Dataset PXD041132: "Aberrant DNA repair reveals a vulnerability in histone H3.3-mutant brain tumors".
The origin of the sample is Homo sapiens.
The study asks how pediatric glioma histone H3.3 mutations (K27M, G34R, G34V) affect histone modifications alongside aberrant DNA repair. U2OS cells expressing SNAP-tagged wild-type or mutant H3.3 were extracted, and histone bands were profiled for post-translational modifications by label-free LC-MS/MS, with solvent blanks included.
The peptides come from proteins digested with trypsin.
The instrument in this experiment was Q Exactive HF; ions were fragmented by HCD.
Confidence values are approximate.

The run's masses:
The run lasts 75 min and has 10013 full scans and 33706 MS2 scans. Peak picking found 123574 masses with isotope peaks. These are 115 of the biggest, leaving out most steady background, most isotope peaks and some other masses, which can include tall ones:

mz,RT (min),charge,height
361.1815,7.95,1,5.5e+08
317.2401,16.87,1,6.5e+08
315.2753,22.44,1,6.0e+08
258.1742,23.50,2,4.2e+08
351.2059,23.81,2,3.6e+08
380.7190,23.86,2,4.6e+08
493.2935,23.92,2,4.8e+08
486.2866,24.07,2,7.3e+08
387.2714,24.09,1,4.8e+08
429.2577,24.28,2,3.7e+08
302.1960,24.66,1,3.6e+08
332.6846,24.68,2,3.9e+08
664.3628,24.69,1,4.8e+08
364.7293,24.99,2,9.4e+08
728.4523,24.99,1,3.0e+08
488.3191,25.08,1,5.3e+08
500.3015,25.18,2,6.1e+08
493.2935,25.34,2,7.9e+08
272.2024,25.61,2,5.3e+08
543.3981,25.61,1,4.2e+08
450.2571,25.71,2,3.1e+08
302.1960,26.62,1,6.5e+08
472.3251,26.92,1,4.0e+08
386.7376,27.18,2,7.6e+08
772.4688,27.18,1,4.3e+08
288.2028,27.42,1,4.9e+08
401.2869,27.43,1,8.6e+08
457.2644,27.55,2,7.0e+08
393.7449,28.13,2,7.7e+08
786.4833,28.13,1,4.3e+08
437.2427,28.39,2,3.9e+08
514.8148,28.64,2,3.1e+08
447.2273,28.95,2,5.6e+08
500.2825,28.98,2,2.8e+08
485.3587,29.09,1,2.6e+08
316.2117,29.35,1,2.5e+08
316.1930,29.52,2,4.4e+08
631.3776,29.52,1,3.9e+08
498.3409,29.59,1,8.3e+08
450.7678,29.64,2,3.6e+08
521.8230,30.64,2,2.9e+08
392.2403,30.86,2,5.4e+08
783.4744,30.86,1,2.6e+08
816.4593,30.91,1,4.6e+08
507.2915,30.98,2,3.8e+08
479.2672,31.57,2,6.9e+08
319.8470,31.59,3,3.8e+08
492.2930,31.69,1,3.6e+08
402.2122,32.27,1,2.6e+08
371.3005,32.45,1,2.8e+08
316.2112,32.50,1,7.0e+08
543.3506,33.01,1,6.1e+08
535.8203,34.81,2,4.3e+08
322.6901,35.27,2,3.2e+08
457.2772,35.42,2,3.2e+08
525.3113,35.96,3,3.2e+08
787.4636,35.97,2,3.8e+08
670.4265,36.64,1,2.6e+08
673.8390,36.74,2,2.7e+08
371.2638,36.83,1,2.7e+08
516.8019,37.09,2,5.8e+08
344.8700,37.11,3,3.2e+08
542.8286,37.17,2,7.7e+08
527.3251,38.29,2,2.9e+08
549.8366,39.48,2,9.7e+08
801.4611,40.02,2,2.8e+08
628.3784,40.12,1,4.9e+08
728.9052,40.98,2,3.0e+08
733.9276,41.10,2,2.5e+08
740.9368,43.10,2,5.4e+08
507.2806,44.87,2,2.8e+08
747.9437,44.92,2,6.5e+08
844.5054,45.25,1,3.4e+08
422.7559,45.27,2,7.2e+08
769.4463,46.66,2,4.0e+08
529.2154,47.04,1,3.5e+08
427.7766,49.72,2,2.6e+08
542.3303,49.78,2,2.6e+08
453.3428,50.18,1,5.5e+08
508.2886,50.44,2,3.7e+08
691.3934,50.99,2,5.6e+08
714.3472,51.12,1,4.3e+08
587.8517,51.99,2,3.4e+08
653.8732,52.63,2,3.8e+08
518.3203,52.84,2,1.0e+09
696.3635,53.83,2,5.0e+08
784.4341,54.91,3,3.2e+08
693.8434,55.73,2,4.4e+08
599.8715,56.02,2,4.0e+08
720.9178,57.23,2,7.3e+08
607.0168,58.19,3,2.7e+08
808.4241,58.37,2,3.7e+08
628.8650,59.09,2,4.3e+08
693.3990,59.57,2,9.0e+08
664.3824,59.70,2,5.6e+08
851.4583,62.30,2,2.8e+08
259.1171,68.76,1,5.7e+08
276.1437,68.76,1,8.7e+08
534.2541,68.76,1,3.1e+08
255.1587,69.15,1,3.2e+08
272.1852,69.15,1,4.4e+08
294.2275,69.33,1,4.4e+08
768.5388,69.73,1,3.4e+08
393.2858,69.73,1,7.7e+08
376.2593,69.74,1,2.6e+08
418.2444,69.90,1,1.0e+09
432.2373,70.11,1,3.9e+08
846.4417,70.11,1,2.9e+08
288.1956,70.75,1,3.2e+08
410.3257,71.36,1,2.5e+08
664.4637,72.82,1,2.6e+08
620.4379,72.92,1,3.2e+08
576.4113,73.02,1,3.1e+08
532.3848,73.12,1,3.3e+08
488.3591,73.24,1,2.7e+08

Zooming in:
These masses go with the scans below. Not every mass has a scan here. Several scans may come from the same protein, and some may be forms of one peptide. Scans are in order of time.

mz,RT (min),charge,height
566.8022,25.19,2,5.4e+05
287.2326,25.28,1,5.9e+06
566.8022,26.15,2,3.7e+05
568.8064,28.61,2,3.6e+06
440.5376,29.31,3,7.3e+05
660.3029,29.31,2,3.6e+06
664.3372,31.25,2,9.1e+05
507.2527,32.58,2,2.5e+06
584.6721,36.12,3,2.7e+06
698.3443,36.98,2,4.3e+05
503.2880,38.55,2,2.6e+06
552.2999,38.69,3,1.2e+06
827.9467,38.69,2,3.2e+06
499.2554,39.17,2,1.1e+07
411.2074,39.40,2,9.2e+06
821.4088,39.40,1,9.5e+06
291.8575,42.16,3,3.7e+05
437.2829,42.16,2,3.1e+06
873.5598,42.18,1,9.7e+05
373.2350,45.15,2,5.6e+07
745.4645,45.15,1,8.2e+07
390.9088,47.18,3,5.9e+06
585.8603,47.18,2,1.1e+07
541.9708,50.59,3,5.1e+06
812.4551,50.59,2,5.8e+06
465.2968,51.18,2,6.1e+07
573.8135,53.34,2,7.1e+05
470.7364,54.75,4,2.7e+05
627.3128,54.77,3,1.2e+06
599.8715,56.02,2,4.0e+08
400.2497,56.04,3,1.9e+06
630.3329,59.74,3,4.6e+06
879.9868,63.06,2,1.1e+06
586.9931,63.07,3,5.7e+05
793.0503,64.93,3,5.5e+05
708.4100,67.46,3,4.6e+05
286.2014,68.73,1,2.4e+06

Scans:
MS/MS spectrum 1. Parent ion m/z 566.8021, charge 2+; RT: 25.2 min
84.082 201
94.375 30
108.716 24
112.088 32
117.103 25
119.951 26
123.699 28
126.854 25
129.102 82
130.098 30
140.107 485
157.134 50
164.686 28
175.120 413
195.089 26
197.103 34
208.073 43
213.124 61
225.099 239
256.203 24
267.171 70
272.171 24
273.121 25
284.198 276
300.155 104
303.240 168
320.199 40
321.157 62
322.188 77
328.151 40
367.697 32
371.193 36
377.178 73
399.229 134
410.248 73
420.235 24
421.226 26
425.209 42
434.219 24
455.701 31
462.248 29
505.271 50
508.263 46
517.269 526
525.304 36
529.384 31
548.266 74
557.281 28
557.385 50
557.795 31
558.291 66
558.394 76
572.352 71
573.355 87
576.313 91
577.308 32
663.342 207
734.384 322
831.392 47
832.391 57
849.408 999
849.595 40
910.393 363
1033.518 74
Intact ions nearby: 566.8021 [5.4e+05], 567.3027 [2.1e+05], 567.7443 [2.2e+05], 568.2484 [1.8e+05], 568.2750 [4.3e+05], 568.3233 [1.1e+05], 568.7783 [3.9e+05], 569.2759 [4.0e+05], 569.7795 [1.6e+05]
Leading candidate: VK[Propionyl]DASAKSDR
Match confidence: fairly confident
Identified fragments: 849.408: y8, 517.269: y9(2+), 175.120: y1, 734.384: y7, 284.198: b2, 663.342: y6, 84.082: imm. K-NH3, 399.229: b3, 300.155: int K[Propionyl]D, 576.313: y5, 1033.518: y9, 377.178: y3, 267.171: b2-NH3, 558.291: prec-NH3(2+), 832.391: y8-NH3, 505.271: y4, 831.392: y8-H2O, 508.263: y9-H2O(2+), 425.209: y8(2+), 371.193: int K[Propionyl]DA, 367.697: y7(2+), 112.088: imm. R-NH3, 557.795: prec-H2O(2+), 273.121: y2-NH3, 256.203: a2

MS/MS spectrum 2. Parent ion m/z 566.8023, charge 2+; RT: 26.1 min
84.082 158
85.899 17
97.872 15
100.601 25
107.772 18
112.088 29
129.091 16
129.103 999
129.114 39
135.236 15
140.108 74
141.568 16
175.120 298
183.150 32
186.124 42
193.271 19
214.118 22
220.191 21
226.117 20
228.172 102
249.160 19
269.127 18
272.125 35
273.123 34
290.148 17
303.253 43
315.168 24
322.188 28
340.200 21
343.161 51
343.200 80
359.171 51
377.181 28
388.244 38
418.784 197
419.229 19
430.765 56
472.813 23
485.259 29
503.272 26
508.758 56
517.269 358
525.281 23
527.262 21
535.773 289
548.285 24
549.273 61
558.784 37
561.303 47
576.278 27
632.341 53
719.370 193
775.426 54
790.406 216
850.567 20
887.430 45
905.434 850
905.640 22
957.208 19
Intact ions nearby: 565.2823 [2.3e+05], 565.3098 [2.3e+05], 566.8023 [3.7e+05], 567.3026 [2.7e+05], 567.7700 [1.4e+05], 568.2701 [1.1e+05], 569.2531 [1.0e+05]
The same precursor as scan 1. A modification may sit on another residue here, which would move the fragments between the two sites. The peaks in common include that scan's y1, y3 and y9(2+).
Leading candidate: VKDASAK[Propionyl]SDR
Match confidence: fairly confident
Identified fragments: 905.434: y8, 517.269: y9(2+), 175.120: y1, 790.406: y7, 719.370: y6, 84.082: imm. K-NH3, 228.172: b2, 343.200: b3, 508.758: y9-NH3(2+), 632.341: y5, 359.171: y3-H2O, 561.303: y4, 887.430: y8-H2O, 129.114: imm. R, 273.123: y2-NH3, 112.088: imm. R-NH3, 377.181: y3, 315.168: int KDA, 290.148: y2

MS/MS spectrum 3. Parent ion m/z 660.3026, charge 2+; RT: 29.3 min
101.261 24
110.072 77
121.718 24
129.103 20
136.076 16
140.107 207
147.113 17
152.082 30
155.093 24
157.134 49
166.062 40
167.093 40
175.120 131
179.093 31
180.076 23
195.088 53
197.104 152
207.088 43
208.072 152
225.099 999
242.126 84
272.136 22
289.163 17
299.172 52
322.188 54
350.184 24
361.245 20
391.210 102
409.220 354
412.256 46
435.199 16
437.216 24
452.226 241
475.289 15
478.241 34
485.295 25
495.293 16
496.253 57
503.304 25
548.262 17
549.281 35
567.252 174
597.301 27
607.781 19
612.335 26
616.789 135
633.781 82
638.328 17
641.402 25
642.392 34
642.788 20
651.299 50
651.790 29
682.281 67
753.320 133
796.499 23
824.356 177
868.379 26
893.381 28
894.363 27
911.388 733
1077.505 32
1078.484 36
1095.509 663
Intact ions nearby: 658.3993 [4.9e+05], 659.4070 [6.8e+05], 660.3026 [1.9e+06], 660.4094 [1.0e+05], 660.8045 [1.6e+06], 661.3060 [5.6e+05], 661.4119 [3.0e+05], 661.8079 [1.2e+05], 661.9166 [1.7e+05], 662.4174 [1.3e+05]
Leading candidate: SHK[Propionyl]SAADDYNR
Match confidence: fairly confident
Identified fragments: 225.099: b2, 911.388: y8, 1095.509: y9, 409.220: b3, 452.226: y3, 824.356: y7, 567.252: y4, 197.104: a2, 616.789: y10(2+), 753.320: y6, 175.120: y1, 391.210: b3-H2O, 110.072: imm. H, 682.281: y5, 496.253: b4, 322.188: int HK[Propionyl], 651.299: prec-H2O(2+), 207.088: b2-H2O, 1078.484: y9-NH3, 549.281: b5-H2O, 478.241: b4-H2O, 1077.505: y9-H2O, 651.790: prec-NH3(2+), 893.381: y8-H2O, 894.363: y8-NH3, 868.379: b8, 272.136: y2-NH3, 607.781: y10-H2O(2+), 289.163: y2, 548.262: y9(2+), 638.328: b6, 136.076: imm. Y, 435.199: y3-NH3

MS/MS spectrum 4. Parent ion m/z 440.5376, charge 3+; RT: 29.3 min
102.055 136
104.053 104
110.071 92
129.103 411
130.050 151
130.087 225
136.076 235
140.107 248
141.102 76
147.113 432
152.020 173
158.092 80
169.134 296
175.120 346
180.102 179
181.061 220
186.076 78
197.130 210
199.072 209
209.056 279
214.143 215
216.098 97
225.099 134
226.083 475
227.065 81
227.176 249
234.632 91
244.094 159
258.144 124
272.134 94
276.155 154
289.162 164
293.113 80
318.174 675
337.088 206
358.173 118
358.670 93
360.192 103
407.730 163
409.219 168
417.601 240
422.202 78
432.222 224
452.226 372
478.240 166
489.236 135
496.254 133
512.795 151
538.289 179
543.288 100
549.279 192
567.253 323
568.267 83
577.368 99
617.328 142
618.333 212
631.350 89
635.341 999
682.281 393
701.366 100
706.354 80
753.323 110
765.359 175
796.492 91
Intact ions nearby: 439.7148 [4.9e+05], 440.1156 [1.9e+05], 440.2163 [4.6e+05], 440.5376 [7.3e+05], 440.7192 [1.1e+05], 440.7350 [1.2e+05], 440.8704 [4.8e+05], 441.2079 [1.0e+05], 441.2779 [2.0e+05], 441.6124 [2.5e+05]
The same neutral mass as scan 3, at another charge and at about the same time. The peaks in common include that scan's b3, b4, y1, y2, y3, y4, y5 and y6.
Leading candidate: SHK[Propionyl]SAADDYNR
Match confidence: fairly confident
Identified fragments: 682.281: y5, 452.226: y3, 175.120: y1, 567.253: y4, 136.076: imm. Y, 549.279: b5-H2O, 409.219: b3, 478.240: b4-H2O, 289.162: y2, 225.099: b2, 496.254: b4, 753.323: y6, 272.134: y2-NH3, 110.071: imm. H, 158.092: y1-NH3

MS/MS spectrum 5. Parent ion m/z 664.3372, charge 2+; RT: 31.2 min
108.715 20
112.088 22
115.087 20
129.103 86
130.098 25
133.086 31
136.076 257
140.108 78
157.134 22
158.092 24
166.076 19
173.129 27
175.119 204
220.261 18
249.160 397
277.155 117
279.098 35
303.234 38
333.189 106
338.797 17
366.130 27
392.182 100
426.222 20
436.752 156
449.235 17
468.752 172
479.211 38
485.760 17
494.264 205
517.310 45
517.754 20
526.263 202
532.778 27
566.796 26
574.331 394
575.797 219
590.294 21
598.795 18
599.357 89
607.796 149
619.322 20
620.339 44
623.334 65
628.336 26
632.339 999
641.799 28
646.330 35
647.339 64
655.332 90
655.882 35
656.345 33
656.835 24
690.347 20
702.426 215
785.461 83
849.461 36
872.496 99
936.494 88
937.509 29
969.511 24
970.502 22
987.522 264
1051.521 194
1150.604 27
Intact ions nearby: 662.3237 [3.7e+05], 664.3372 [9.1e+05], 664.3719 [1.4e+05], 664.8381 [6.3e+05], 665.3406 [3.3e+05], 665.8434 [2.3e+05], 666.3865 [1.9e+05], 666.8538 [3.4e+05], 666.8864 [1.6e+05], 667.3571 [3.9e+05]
Leading candidate: LYDSM[Oxidation]KGK[Propionyl]GTR
Match confidence: fairly confident
Identified fragments: 632.339: prec-CH4SO(2+), 249.160: a2, 574.331: y5, 987.522: y9-CH4SO, 136.076: imm. Y, 575.797: y10-CH4SO(2+), 702.426: y6, 494.264: y9-CH4SO(2+), 175.119: y1, 526.263: y9(2+), 1051.521: y9, 468.752: y8(2+), 436.752: y8-CH4SO(2+), 607.796: y10(2+), 277.155: b2, 333.189: y3, 392.182: b3, 872.496: y8-CH4SO, 655.332: prec-H2O(2+), 936.494: y8, 785.461: y7-CH4SO, 517.310: y4, 479.211: b4, 849.461: y7, 279.098: int YD, 366.130: int YDS, 158.092: y1-NH3, 112.088: imm. R-NH3, 690.347: b6-CH4SO, 517.754: b9-H2O(2+), 598.795: y10-H2O(2+)

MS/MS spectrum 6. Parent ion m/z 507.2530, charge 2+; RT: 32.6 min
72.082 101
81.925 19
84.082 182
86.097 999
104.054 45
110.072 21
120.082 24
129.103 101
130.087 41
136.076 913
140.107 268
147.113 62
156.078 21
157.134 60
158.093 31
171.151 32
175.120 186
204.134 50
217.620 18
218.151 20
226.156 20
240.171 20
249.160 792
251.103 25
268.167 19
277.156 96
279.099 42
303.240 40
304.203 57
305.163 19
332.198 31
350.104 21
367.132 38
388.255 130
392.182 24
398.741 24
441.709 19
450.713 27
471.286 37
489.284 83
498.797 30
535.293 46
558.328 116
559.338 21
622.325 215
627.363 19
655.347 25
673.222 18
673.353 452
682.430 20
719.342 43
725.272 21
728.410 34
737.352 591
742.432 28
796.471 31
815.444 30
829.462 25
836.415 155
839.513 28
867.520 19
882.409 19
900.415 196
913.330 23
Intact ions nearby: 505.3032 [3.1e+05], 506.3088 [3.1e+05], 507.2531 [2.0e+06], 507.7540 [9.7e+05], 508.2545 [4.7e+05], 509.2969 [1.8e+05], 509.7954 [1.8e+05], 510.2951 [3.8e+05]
Relative to scan 5, the neutral mass is about 314.17 Da lighter. Shared peaks include scan 5's b2 and b3. Moved by the same mass, divided by the ion's charge: that scan's y6 to 388.255 (y3 here), y7 to 535.293 (y4 here), y8 to 622.325 (y5 here), y9 to 737.352 (y6 here), y10(2+) to 450.713 (y7(2+) here).
Leading candidate: LYDSM[Oxidation]K[Propionyl]GK
Match confidence: fairly confident
Identified fragments: 86.097: imm. L/I, 136.076: imm. Y, 249.160: a2, 737.352: y6, 673.353: y6-CH4SO, 622.325: y5, 900.415: y7, 84.082: imm. K-NH3, 836.415: y7-CH4SO, 388.255: y3, 558.328: y5-CH4SO, 129.103: y1-H2O, 277.156: b2, 147.113: y1, 204.134: y2, 535.293: y4, 104.054: imm. M, 719.342: y6-H2O, 279.099: int YD, 130.087: y1-NH3, 450.713: y7(2+), 251.103: int YD-CO, 392.182: b3, 350.104: int DSM[Oxidation], 882.409: y7-H2O, 441.709: y7-H2O(2+)

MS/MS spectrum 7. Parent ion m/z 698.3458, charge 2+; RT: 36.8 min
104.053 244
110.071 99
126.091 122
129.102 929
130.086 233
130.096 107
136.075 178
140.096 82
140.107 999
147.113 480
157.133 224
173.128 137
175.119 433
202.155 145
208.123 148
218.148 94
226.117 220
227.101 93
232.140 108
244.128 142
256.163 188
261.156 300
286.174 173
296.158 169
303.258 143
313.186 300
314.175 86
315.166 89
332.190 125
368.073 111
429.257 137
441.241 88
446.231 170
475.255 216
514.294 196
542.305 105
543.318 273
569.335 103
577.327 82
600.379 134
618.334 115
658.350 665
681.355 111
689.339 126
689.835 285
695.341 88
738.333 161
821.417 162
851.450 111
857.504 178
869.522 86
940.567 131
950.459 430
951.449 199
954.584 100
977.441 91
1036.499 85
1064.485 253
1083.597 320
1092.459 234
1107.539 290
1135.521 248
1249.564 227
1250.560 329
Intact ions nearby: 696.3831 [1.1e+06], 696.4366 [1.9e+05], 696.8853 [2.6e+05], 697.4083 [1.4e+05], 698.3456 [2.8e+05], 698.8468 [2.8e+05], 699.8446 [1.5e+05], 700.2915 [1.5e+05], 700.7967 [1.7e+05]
Leading candidate: SRSLVDYENANK
Match confidence: confident
Identified fragments: 129.102: y1-H2O, 658.350: b6, 147.113: y1, 950.459: b8, 1250.560: b11 isotope, 261.156: y2, 1107.539: a10, 689.835: prec-NH3(2+), 543.318: b5, 1064.485: b9, 1135.521: b10, 130.086: y1-NH3, 1249.564: b11, 136.075: imm. Y, 446.231: y4, 821.417: b7, 738.333: y6, 244.128: y2-NH3, 689.339: prec-H2O(2+), 332.190: y3, 315.166: y3-NH3, 1036.499: a9

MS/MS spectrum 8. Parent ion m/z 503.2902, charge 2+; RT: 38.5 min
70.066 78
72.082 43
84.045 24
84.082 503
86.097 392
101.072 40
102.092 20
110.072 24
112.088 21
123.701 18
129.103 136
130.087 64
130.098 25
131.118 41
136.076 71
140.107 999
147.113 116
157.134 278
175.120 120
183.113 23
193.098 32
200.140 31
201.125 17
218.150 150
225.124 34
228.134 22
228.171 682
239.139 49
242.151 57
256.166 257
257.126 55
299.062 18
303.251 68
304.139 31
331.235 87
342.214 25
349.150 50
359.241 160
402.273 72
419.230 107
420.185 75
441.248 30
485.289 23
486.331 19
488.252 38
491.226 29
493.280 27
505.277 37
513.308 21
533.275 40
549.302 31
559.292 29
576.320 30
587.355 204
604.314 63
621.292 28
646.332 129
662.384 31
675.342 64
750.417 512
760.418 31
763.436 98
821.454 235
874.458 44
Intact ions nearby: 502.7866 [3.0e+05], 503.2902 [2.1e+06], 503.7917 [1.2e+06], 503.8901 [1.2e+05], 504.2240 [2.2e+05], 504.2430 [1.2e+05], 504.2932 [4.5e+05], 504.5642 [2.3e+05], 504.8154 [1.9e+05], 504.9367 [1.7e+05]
Leading candidate: K[Propionyl]AYGQALAK
Match confidence: fairly confident
Identified fragments: 228.171: a2, 750.417: y7, 84.082: imm. K-NH3, 86.097: imm. L/I, 157.134: a1, 256.166: b2, 821.454: y8, 587.355: y6, 218.150: y2, 129.103: y1-H2O, 147.113: y1, 419.230: b3, 331.235: y3, 402.273: y4, 136.076: imm. Y, 130.087: y1-NH3, 675.342: b6, 604.314: b5, 257.126: int GQA, 349.150: int YGQ, 239.139: b2-NH3, 101.072: imm. Q, 200.140: y2-H2O, 576.320: a5, 84.045: imm. Q-NH3, 513.308: y5-NH3, 201.125: y2-NH3

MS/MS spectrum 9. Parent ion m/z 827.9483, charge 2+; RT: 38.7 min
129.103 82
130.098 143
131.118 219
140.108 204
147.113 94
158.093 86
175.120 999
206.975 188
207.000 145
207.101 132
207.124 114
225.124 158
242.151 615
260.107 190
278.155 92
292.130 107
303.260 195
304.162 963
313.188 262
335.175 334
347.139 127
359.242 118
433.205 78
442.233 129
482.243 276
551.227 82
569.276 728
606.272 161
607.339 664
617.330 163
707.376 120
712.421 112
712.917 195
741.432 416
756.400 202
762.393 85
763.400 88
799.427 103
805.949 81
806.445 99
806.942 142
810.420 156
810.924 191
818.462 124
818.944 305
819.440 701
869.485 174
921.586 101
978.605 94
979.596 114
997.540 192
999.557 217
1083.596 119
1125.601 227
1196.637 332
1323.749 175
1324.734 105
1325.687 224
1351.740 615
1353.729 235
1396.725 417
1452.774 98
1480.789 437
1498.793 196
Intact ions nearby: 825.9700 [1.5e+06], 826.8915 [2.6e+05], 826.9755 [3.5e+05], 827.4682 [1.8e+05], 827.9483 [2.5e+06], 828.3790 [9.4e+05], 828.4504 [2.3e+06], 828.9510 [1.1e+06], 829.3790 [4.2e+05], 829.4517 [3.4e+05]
Leading candidate: LQAEAQQLRK[Propionyl]EER
Match confidence: fairly confident
Identified fragments: 175.120: y1, 304.162: y2, 819.440: prec-NH3(2+), 607.339: y9(2+), 242.151: b2, 1351.740: b11, 1480.789: b12, 1396.725: y11-NH3, 1196.637: y9-NH3, 818.944: prec-H2O(2+), 313.188: b3, 1125.601: y8-NH3, 1325.687: y10-NH3, 756.400: y5-NH3, 997.540: y7-NH3, 1323.749: a11, 869.485: y6-NH3, 617.330: y4, 225.124: b2-NH3, 442.233: b4, 707.376: y11(2+), 158.093: y1-NH3, 762.393: y12-H2O(2+), 433.205: y3

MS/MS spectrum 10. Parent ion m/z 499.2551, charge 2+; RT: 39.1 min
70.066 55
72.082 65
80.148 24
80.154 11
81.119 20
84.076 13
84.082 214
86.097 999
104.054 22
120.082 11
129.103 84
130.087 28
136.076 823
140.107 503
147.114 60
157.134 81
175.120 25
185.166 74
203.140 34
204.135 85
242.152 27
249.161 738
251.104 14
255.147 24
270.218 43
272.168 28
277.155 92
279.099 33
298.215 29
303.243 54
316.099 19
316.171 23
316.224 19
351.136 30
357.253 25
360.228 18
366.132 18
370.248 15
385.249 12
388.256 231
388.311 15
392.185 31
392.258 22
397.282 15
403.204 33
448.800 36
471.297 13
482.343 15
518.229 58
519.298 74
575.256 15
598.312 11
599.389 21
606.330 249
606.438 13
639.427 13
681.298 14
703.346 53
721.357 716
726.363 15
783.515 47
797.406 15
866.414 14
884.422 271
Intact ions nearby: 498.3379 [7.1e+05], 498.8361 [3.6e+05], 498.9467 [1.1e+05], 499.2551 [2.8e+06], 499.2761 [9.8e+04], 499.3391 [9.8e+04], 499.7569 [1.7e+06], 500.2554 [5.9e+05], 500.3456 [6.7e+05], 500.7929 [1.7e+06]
Relative to scan 6, the neutral mass is about 16.00 Da lighter. Shared peaks include that scan's b2, b3, y1, y2 and y3. Shifted by that mass: scan 6's y4 to 519.298, y5 to 606.330, y6 to 721.357, y7 to 884.422.
Leading candidate: LYDSMK[Propionyl]GK
Match confidence: fairly confident
Identified fragments: 86.097: imm. L/I, 136.076: imm. Y, 249.161: a2, 721.357: y6, 884.422: y7, 606.330: y5, 388.256: y3, 84.082: imm. K-NH3, 277.155: b2, 204.135: y2, 129.103: y1-H2O, 519.298: y4, 147.114: y1, 518.229: int DSMK[Propionyl], 703.346: y6-H2O, 279.099: int YD, 403.204: int SMK[Propionyl], 392.185: b3, 130.087: y1-NH3, 242.152: int K[Propionyl]G, 316.171: int MK[Propionyl], 104.054: imm. M, 366.132: int YDS, 370.248: y3-H2O, 251.104: int YD-CO, 866.414: y7-H2O

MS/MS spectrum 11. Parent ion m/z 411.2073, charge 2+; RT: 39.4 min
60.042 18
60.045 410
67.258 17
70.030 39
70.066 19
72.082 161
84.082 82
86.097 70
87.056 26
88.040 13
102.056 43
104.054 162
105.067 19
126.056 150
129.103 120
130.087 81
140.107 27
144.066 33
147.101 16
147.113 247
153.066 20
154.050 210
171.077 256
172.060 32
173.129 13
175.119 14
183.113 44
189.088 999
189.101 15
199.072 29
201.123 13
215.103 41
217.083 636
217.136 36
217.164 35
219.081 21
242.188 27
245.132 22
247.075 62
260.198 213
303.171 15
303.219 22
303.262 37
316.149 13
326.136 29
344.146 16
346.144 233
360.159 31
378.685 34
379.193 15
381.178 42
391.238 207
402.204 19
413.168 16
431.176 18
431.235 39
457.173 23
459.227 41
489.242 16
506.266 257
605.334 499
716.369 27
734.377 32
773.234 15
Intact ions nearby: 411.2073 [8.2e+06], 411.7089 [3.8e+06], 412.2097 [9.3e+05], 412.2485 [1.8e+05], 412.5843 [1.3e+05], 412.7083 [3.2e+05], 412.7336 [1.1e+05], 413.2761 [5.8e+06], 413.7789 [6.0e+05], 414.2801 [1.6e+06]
Leading candidate: SEVDMLK
Match confidence: confident
Identified fragments: 189.088: a2, 217.083: b2, 605.334: y5, 60.045: a1, 506.266: y4, 147.113: y1, 346.144: int VDM, 260.198: y2, 391.238: y3, 104.054: imm. M, 72.082: imm. V, 129.103: y1-H2O, 84.082: imm. K-NH3, 130.087: y1-NH3, 86.097: imm. L/I, 247.075: int DM, 102.056: imm. E, 215.103: int VD, 459.227: int VDML, 217.136: int ML-CO, 734.377: y6, 360.159: int DML, 326.136: int EVD-H2O, 199.072: b2-H2O, 242.188: y2-H2O, 716.369: y6-H2O, 245.132: int ML, 219.081: int DM-CO, 402.204: prec-H2O(2+), 431.176: b4, 344.146: int EVD, 489.242: y4-NH3, 413.168: b4-H2O, 303.171: y5(2+), 316.149: b3, 88.040: imm. D

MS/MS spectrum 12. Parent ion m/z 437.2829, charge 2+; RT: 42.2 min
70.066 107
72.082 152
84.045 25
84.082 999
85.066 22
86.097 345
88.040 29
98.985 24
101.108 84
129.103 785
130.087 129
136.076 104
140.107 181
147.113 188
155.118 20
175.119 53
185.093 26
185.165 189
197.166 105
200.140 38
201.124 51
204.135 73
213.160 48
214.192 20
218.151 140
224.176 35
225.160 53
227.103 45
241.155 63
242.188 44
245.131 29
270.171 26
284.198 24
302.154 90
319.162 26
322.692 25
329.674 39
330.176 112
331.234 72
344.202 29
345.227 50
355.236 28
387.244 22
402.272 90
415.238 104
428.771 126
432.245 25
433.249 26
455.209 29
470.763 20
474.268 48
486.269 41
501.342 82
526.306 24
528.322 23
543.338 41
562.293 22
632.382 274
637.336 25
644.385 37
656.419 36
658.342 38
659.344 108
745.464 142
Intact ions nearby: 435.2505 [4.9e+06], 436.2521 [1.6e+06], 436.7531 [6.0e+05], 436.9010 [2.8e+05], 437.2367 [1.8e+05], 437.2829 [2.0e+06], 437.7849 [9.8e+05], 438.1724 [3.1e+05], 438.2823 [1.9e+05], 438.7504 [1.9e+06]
Leading candidate: KLMVALAK
Match confidence: confident
Identified fragments: 84.082: imm. K-NH3, 129.103: y1-H2O, 86.097: imm. L/I, 632.382: y6, 147.113: y1, 72.082: imm. V, 745.464: y7, 218.151: y2, 130.087: y1-NH3, 428.771: prec-NH3(2+), 415.238: int LMVA, 302.154: int MVA, 402.272: y4, 101.108: a1, 501.342: y5, 331.234: y3, 225.160: b2-NH3, 201.124: y2-NH3, 242.188: b2, 543.338: b5, 200.140: y2-H2O, 656.419: b6, 224.176: b2-H2O, 344.202: int LMV, 355.236: int VALA, 526.306: b5-NH3, 284.198: int VAL, 214.192: a2

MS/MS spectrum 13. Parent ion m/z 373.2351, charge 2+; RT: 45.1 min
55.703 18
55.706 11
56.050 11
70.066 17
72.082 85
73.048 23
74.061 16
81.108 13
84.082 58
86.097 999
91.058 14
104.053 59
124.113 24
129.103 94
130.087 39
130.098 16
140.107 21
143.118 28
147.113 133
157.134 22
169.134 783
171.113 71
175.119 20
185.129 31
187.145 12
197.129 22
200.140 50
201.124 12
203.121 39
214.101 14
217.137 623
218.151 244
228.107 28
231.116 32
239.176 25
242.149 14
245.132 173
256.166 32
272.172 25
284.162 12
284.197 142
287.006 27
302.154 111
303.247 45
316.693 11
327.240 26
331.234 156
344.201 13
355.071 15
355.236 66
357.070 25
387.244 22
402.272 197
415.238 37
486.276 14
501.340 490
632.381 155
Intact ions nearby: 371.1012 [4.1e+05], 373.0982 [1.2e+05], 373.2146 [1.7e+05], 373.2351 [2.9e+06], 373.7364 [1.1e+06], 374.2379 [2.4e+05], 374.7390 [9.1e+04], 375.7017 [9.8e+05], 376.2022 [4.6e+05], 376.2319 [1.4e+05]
Relative to scan 12, this peptide measures about 128.10 Da lighter. Recurring here: that scan's y1, y2, y3, y4, y5 and y6. Moved by the same mass: scan 12's b5 to 415.238 (b4 here).
Leading candidate: LMVALAK
Match confidence: confident
Identified fragments: 86.097: imm. L/I, 217.137: a2, 501.340: y5, 218.151: y2, 402.272: y4, 245.132: b2, 331.234: y3, 632.381: y6, 284.197: int VAL, 147.113: y1, 302.154: int MVA, 129.103: y1-H2O, 72.082: imm. V, 171.113: int VA, 355.236: int VALA, 104.053: imm. M, 84.082: imm. K-NH3, 200.140: y2-H2O, 130.087: y1-NH3, 203.121: int MV-CO, 415.238: b4, 231.116: int MV, 256.166: int ALA, 185.129: int AL, 143.118: int VA-CO, 157.134: int AL-CO, 387.244: a4, 344.201: b3, 201.124: y2-NH3, 316.693: y6(2+)

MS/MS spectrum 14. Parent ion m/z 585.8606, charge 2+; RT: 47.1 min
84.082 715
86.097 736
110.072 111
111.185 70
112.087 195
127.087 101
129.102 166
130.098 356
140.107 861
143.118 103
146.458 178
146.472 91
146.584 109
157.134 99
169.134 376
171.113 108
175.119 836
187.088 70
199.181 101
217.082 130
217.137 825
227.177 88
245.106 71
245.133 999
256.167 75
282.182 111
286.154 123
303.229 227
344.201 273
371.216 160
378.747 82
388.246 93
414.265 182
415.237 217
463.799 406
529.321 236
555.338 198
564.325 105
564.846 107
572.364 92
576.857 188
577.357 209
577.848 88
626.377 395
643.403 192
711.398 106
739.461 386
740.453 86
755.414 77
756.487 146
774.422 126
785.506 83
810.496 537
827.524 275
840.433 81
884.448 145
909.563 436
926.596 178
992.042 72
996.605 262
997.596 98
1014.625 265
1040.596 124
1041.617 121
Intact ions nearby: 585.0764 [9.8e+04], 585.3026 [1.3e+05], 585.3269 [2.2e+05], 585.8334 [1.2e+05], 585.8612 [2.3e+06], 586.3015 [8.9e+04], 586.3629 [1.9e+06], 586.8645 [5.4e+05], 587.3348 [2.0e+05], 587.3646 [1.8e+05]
Against scan 13, this peptide measures about 425.25 Da heavier. The peaks in common include scan 13's b2, b3 and b4. Moved by the same mass: that scan's y1 to 572.364 (y4 here), y2 to 643.403 (y5 here), y3 to 756.487 (y6 here), y4 to 827.524 (y7 here), y5 to 926.596 (y8 here).
Leading candidate: LMVALAK[Propionyl]GRR
Match confidence: fairly confident
Identified fragments: 245.133: b2, 175.119: y1, 217.137: a2, 86.097: imm. L/I, 810.496: y7-NH3, 909.563: y8-NH3, 463.799: y8(2+), 626.377: y5-NH3, 739.461: y6-NH3, 827.524: y7, 344.201: b3, 996.605: b9, 529.321: y9(2+), 415.237: b4, 577.357: prec-H2O(2+) isotope, 555.338: y4-NH3, 112.087: imm. R-NH3, 643.403: y5, 576.857: prec-H2O(2+), 414.265: y7(2+), 926.596: y8, 371.216: y3-NH3, 756.487: y6, 171.113: int VA, 143.118: int VA-CO, 388.246: y3, 572.364: y4, 378.747: y6(2+), 256.167: int AK[Propionyl]

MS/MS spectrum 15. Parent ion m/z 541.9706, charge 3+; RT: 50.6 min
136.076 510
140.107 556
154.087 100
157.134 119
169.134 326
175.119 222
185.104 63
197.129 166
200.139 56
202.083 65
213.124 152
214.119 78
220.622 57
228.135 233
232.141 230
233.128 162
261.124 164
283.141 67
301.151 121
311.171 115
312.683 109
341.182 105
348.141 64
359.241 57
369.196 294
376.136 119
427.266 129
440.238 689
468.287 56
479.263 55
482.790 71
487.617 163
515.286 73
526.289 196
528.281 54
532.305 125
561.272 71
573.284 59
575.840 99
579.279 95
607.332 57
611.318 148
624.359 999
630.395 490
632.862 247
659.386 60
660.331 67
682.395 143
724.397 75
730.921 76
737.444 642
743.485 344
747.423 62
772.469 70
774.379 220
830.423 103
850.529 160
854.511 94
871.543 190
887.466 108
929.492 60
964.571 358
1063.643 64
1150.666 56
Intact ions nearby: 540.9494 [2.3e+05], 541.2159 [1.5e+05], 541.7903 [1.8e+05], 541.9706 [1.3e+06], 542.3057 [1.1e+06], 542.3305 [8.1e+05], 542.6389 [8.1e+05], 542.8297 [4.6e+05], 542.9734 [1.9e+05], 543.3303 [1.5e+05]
Leading candidate: YPVNSVNILK[Propionyl]AHGR
Match confidence: fairly confident
Identified fragments: 624.359: y5, 440.238: y4, 737.444: y6, 136.076: imm. Y, 964.571: y8, 169.134: int PV-CO, 369.196: y3, 632.862: y11(2+), 228.135: int NI, 232.141: y2, 175.119: y1, 774.379: b7, 197.129: int PV, 261.124: b2, 487.617: y13(3+), 233.128: a2, 850.529: y7, 611.318: int PVNSVN, 682.395: y12(2+), 301.151: int VNS, 311.171: int PVN, 312.683: y5(2+), 887.466: b8, 575.840: y10(2+), 214.119: int VN, 730.921: y13(2+), 561.272: b5, 482.790: y8(2+), 283.141: int VNS-H2O, 660.331: b6, 202.083: int NS, 1063.643: y9, 185.104: y3(2+), 607.332: y5-NH3, 220.622: y4(2+), 200.139: int NI-CO, 1150.666: y10

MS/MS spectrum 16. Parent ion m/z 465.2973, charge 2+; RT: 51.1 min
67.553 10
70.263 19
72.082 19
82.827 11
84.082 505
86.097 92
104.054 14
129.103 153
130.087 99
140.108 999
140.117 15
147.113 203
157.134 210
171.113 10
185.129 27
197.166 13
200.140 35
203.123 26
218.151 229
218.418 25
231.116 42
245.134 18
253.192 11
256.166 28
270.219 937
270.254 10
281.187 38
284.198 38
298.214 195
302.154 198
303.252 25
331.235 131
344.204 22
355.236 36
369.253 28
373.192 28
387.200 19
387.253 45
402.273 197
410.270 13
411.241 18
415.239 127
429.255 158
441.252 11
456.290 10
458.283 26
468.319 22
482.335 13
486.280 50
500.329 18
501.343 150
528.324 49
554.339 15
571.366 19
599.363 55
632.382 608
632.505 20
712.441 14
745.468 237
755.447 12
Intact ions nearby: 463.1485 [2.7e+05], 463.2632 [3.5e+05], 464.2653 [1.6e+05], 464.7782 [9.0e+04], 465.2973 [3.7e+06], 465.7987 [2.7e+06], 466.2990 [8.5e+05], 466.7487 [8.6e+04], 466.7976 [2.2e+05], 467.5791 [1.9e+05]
Relative to scan 12, the neutral mass is about 56.03 Da heavier. Shared peaks include that scan's y1, y2, y3, y4, y5, y6 and y7. Shifted by that mass: that scan's b2 to 298.214, b5 to 599.363, b6 to 712.441.
Leading candidate: K[Propionyl]LMVALAK
Match confidence: leaning
Alternatives: [Propionyl]-KLMVALAK, doubtful
Same sequence; the site is what is uncertain.
Identified fragments under the best match: 270.219: a2, 632.382: y6, 84.082: imm. K-NH3, 745.468: y7, 218.151: y2, 157.134: a1, 147.113: y1, 302.154: int MVA, 402.273: y4, 298.214: b2, 429.255: b3, 129.103: y1-H2O, 501.343: y5, 331.235: y3, 415.239: int LMVA, 130.087: y1-NH3, 86.097: imm. L/I, 599.363: b5, 528.324: b4, 231.116: int MV, 281.187: b2-NH3, 284.198: int VAL, 355.236: int VALA, 200.140: y2-H2O, 256.166: int ALA, 185.129: int AL, 203.123: int MV-CO, 344.204: int LMV, 72.082: imm. V, 571.366: a5, 411.241: b3-H2O, 245.134: int LM, 500.329: a4, 712.441: b6, 104.054: imm. M, 456.290: prec-H2O(2+), 171.113: int VA

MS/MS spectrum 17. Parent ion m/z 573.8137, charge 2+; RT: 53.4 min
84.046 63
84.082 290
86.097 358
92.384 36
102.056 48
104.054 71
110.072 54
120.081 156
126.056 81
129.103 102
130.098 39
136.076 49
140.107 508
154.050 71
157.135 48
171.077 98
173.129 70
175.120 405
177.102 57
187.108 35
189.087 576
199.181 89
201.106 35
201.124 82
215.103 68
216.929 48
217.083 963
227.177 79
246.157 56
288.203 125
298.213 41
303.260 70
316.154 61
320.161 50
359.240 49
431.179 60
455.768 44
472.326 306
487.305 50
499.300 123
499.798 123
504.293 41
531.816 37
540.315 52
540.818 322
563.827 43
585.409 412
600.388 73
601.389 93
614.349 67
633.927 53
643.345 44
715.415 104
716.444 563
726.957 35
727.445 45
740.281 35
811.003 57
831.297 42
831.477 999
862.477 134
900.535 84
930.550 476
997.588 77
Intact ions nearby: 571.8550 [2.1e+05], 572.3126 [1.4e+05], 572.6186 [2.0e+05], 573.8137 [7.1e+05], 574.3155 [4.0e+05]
Against scan 11, the neutral mass is about 325.21 Da heavier. Recurring here: that scan's b2, b3 and b4. Moved by the same mass: scan 11's y1 to 472.326 (y3 here), y2 to 585.409 (y4 here), y3 to 716.444 (y5 here), y4 to 831.477 (y6 here), y5 to 930.550 (y7 here).
Leading candidate: SEVDMLK[Propionyl]IR
Match confidence: fairly confident
Identified fragments: 831.477: y6, 217.083: b2, 189.087: a2, 716.444: y5, 930.550: y7, 585.409: y4, 175.120: y1, 86.097: imm. L/I, 472.326: y3, 288.203: y2, 104.054: imm. M, 215.103: int VD, 84.046: imm. E-H2O, 316.154: b3, 431.179: b4, 102.056: imm. E, 298.213: int LK[Propionyl], 187.108: int VD-CO

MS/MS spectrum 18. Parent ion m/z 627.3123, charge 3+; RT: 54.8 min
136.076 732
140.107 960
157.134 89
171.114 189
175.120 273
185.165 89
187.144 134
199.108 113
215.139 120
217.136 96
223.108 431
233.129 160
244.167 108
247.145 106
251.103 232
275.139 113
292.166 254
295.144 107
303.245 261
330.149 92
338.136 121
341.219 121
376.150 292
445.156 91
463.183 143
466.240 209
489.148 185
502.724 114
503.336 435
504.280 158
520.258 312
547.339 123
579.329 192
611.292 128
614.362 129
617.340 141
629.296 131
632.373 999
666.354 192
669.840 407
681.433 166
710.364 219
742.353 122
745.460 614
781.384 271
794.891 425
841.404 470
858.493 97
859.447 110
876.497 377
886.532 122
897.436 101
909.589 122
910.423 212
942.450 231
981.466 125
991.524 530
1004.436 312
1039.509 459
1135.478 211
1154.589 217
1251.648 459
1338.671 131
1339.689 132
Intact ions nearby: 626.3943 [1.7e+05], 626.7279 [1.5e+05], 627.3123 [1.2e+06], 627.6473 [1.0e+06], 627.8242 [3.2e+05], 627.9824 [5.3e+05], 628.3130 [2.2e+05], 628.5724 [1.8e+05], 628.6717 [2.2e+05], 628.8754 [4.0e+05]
Leading candidate: YKSYSPYDMLESIRK
Match confidence: confident
Identified fragments: 632.373: y5, 136.076: imm. Y, 745.460: y6, 991.524: y8, 1251.648: y10, 503.336: y4, 223.108: int SY-CO, 794.891: y13(2+), 669.840: y11(2+), 876.497: y7, 1004.436: b8, 376.150: int PYD, 292.166: b2, 251.103: int SY, 1154.589: y9, 1135.478: b9, 463.183: int SPYD, 1338.671: y11, 629.296: b5, 614.362: y5-H2O, 338.136: int SYS, 502.724: b8(2+), 275.139: b2-NH3, 858.493: y7-H2O
Probable co-eluting peptide: LTPTMMLYAGR (2+, m/z 627.32): 175.120: y1, 215.139: b2, 466.240: y4, 579.329: y5, 710.364: y6, 841.404: y7, 942.450: y8, 1039.509: y9

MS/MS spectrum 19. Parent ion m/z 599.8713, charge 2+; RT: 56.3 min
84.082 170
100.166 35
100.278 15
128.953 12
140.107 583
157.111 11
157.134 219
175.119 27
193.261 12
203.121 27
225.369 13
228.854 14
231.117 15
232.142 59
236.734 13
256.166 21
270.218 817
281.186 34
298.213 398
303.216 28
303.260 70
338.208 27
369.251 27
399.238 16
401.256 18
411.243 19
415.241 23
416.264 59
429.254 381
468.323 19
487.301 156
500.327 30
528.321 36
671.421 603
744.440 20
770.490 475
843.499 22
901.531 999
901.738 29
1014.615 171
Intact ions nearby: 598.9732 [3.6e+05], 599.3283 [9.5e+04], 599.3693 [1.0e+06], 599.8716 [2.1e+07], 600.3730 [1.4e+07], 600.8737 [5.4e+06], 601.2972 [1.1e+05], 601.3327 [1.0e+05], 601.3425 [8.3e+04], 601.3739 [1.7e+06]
Leading candidate: K[Propionyl]LMVALAK[Propionyl]GR
Match confidence: fairly confident
Identified fragments: 901.531: y8, 270.218: a2, 671.421: y6, 770.490: y7, 298.213: b2, 429.254: b3, 157.134: a1, 1014.615: y9, 487.301: y4, 232.142: y2, 416.264: y3, 528.321: b4, 281.186: b2-NH3, 500.327: a4, 175.119: y1, 369.251: int LAK[Propionyl], 203.121: int MV-CO, 415.241: int LMVA, 256.166: int AK[Propionyl], 411.243: b3-H2O, 401.256: a3, 399.238: y3-NH3, 231.117: int MV

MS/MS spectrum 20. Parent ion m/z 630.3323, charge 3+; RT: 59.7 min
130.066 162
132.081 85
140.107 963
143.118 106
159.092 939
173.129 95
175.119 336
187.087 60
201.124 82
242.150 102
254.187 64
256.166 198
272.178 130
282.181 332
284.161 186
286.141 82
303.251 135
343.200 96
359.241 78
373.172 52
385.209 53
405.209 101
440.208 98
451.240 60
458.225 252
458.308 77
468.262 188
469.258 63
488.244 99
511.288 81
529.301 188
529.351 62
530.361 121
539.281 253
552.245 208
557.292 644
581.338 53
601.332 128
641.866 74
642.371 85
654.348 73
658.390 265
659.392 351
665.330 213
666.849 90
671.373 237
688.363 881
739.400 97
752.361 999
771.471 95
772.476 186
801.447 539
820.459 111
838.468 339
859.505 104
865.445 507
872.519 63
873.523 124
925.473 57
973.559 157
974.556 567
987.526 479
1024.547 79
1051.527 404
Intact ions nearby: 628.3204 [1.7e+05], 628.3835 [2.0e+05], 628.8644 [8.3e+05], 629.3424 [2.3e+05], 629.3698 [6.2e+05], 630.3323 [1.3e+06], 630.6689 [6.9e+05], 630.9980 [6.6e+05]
Leading candidate: [Propionyl]-KGTDVPK[Propionyl]WISIM[Oxidation]TER
Match confidence: leaning
Alternatives: K[Propionyl]GTDVPK[Propionyl]WISIM[Oxidation]TER, doubtful
Same sequence; the site is what is uncertain.
Identified fragments under the best match: 752.361: y6, 159.092: imm. W, 688.363: y6-CH4SO, 557.292: b5, 801.447: y7-CH4SO, 865.445: y7, 987.526: y8-CH4SO, 1051.527: y8, 838.468: b7, 175.119: y1, 282.181: int PK[Propionyl], 539.281: b5-H2O, 458.225: b4, 665.330: y5, 552.245: y4, 529.301: a5, 468.262: int PK[Propionyl]W, 601.332: y5-CH4SO, 820.459: b7-H2O, 242.150: b2, 405.209: y3, 488.244: y4-CH4SO, 343.200: b3, 173.129: int IS-CO, 666.849: y10(2+), 201.124: int IS, 1024.547: b8, 654.348: b6, 254.187: int PK[Propionyl]-CO, 373.172: int GTDV

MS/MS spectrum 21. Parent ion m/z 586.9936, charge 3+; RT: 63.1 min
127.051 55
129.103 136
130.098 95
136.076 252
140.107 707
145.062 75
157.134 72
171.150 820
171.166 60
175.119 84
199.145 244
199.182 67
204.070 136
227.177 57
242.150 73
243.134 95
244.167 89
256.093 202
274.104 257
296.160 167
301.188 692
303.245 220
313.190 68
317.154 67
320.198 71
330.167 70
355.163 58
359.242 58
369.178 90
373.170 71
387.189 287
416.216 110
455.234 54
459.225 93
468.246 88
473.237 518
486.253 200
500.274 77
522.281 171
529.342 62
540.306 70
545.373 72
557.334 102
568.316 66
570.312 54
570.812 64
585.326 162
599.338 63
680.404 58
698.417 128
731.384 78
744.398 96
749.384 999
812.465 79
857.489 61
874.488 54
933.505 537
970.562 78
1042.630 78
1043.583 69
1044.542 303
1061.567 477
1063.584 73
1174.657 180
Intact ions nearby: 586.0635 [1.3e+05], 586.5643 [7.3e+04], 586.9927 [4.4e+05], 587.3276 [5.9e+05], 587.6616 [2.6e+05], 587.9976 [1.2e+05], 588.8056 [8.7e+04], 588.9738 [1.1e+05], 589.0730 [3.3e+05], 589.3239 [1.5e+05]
Leading candidate: VVGSELIQK[Propionyl]YLGDGPK
Match confidence: fairly confident
Identified fragments: 749.384: y7, 171.150: a2, 301.188: y3, 933.505: y8, 473.237: y5, 1061.567: y9, 1044.542: y9-NH3, 387.189: int GSEL, 274.104: int GSE, 136.076: imm. Y, 199.145: b2, 256.093: int GSE-H2O, 1174.657: y10, 522.281: y9-H2O(2+), 585.326: b6, 129.103: y1-H2O, 698.417: b7, 416.216: y4, 557.334: a6, 243.134: int EL, 244.167: y2, 145.062: int GS, 242.150: int IQ, 373.170: int VGSE, 330.167: int SEL, 313.190: int QK[Propionyl], 199.182: int LI-CO, 568.316: y6-H2O, 680.404: b7-H2O, 227.177: int LI, 127.051: int GS-H2O

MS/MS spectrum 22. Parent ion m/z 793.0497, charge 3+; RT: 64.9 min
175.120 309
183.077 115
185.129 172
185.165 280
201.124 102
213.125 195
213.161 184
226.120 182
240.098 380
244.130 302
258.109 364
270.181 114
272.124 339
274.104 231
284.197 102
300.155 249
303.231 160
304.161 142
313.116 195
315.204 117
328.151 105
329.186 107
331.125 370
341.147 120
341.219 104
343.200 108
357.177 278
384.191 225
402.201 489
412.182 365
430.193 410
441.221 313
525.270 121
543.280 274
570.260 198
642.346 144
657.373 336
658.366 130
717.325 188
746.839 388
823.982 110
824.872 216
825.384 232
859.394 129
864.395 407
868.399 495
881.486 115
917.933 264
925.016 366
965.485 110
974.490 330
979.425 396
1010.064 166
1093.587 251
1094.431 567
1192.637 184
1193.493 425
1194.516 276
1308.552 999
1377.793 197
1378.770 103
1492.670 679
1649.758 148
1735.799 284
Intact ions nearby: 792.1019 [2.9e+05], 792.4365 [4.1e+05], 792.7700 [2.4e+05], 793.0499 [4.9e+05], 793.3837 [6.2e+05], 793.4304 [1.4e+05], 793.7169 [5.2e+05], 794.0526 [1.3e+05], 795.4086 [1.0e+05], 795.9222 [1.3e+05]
Leading candidate: SADGVIVSGVK[Propionyl]DVDDFFEHER
Match confidence: fairly confident
Identified fragments: 1308.552: y10, 1492.670: y11, 868.399: y14(2+), 402.201: a5, 430.193: b5, 864.395: y6, 979.425: y7, 746.839: y11(2+), 331.125: b4, 412.182: b5-H2O, 272.124: int DGV, 441.221: y3, 175.120: y1, 244.130: int VSG, 1735.799: y14, 185.165: int VI-CO, 543.280: b6, 917.933: y15(2+), 300.155: int K[Propionyl]D, 274.104: b3, 824.872: y13(2+), 570.260: y4, 313.116: b4-H2O, 717.325: y5, 213.161: int VI, 226.120: int VSG-H2O, 642.346: b7, 304.161: y2, 859.394: y14-H2O(2+), 525.270: b6-H2O, 270.181: int GVI, 343.200: int VSGV, 341.219: int GVK[Propionyl], 284.197: int VK[Propionyl]

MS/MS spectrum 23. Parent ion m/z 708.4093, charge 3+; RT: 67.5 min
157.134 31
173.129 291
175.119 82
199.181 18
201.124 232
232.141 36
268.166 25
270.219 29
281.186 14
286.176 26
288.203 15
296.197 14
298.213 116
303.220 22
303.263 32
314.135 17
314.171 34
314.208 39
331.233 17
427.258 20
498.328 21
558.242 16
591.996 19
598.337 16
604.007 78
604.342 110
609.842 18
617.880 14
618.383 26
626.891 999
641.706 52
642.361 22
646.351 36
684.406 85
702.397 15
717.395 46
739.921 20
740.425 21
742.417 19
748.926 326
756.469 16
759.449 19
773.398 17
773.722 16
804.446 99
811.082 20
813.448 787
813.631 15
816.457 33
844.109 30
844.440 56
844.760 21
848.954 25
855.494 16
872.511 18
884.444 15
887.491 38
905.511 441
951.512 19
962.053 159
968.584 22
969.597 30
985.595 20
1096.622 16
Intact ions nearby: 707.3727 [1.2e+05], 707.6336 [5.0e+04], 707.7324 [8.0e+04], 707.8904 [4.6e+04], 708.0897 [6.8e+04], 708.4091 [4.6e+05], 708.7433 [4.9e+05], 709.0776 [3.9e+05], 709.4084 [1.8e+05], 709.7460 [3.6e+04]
Leading candidate: SLLK[Propionyl]EEDPAVLISEVLRR
Match confidence: tentative
Identified fragments: 626.891: y11(2+), 813.448: y14(2+), 905.511: y15(2+), 748.926: y13(2+), 173.129: a2, 201.124: b2, 962.053: y16(2+), 298.213: int LK[Propionyl], 604.342: y15(3+) isotope, 804.446: y14-H2O(2+), 684.406: y12(2+), 175.119: y1, 604.007: y15(3+), 641.706: y16(3+), 717.395: b13-H2O(2+), 314.208: b3, 314.171: int K[Propionyl]E, 270.219: int LK[Propionyl]-CO, 618.383: y11-NH3(2+), 286.176: int K[Propionyl]E-CO, 268.166: int PAV, 968.584: y8-NH3, 740.425: y13-H2O(2+) isotope, 498.328: b4, 739.921: y13-H2O(2+), 427.258: int LK[Propionyl]E, 742.417: y6-NH3, 759.449: y6, 558.242: int K[Propionyl]EED, 296.197: b3-H2O, 617.880: y11-H2O(2+)

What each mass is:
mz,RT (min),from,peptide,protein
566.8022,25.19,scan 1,VK[Propionyl]DASAKSDR,SNX6
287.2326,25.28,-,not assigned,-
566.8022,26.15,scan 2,VKDASAK[Propionyl]SDR,SNX6
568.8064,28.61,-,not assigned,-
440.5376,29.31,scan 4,SHK[Propionyl]SAADDYNR,SNX6
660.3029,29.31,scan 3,SHK[Propionyl]SAADDYNR,SNX6
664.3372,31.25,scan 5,LYDSM[Oxidation]KGK[Propionyl]GTR,ANXA2 (or a close relative)
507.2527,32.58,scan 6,LYDSM[Oxidation]K[Propionyl]GK,ANXA2 (or a close relative)
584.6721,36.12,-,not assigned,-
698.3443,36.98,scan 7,SRSLVDYENANK,SNX6
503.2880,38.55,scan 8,K[Propionyl]AYGQALAK,TKT
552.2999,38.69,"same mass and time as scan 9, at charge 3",LQAEAQQLRK[Propionyl]EER,CDC37
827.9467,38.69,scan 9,LQAEAQQLRK[Propionyl]EER,CDC37
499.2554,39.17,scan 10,LYDSMK[Propionyl]GK,ANXA2 (or a close relative)
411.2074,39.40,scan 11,SEVDMLK,ANXA2 (or a close relative)
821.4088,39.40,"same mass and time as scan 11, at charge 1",SEVDMLK,ANXA2 (or a close relative)
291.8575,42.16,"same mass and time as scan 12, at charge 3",KLMVALAK,ANXA2 (or a close relative)
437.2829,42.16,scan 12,KLMVALAK,ANXA2 (or a close relative)
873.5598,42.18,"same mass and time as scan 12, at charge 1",KLMVALAK,ANXA2 (or a close relative)
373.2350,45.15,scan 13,LMVALAK,ANXA2 (or a close relative)
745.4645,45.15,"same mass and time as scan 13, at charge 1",LMVALAK,ANXA2 (or a close relative)
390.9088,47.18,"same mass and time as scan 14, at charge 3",LMVALAK[Propionyl]GRR,ANXA2 (or a close relative)
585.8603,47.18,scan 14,LMVALAK[Propionyl]GRR,ANXA2 (or a close relative)
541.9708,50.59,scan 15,YPVNSVNILK[Propionyl]AHGR,TCP1
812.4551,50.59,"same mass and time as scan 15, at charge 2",YPVNSVNILK[Propionyl]AHGR,TCP1
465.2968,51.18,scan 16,K[Propionyl]LMVALAK (site uncertain),ANXA2 (or a close relative)
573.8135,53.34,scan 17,SEVDMLK[Propionyl]IR,ANXA2 (or a close relative)
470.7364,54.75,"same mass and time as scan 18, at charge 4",YKSYSPYDMLESIRK,ANXA2 (or a close relative)
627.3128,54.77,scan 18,YKSYSPYDMLESIRK,ANXA2 (or a close relative)
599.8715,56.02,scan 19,K[Propionyl]LMVALAK[Propionyl]GR,ANXA2 (or a close relative)
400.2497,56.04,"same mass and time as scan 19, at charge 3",K[Propionyl]LMVALAK[Propionyl]GR,ANXA2 (or a close relative)
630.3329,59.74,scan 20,[Propionyl]-KGTDVPK[Propionyl]WISIM[Oxidation]TER (site uncertain),ANXA2 (or a close relative)
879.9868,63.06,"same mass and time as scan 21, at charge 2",VVGSELIQK[Propionyl]YLGDGPK,PSMC1
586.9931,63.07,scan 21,VVGSELIQK[Propionyl]YLGDGPK,PSMC1
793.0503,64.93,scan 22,SADGVIVSGVK[Propionyl]DVDDFFEHER,SNX6
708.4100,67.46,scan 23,SLLK[Propionyl]EEDPAVLISEVLRR (only a guess),"MTFR1L, if the peptide is right"
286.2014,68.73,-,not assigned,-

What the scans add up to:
- Scans 1, 2, 3, 4, 7 and 22: 4 peptides of Sorting nexin-6 (SNX6, Q9UNH7). These scans cover residues 194-214, 224-233, 237-247 and 314-325 of its 406 residues.
- Scans 5, 6, 10, 11, 12, 13, 14, 16, 17, 18, 19 and 20: 10 peptides of Annexin A2 (ANXA2, P07355). These scans cover residues 169-179, 206-220, 232-246, 274-284 and 296-304 of its 339 residues. Each could also come from a close relative.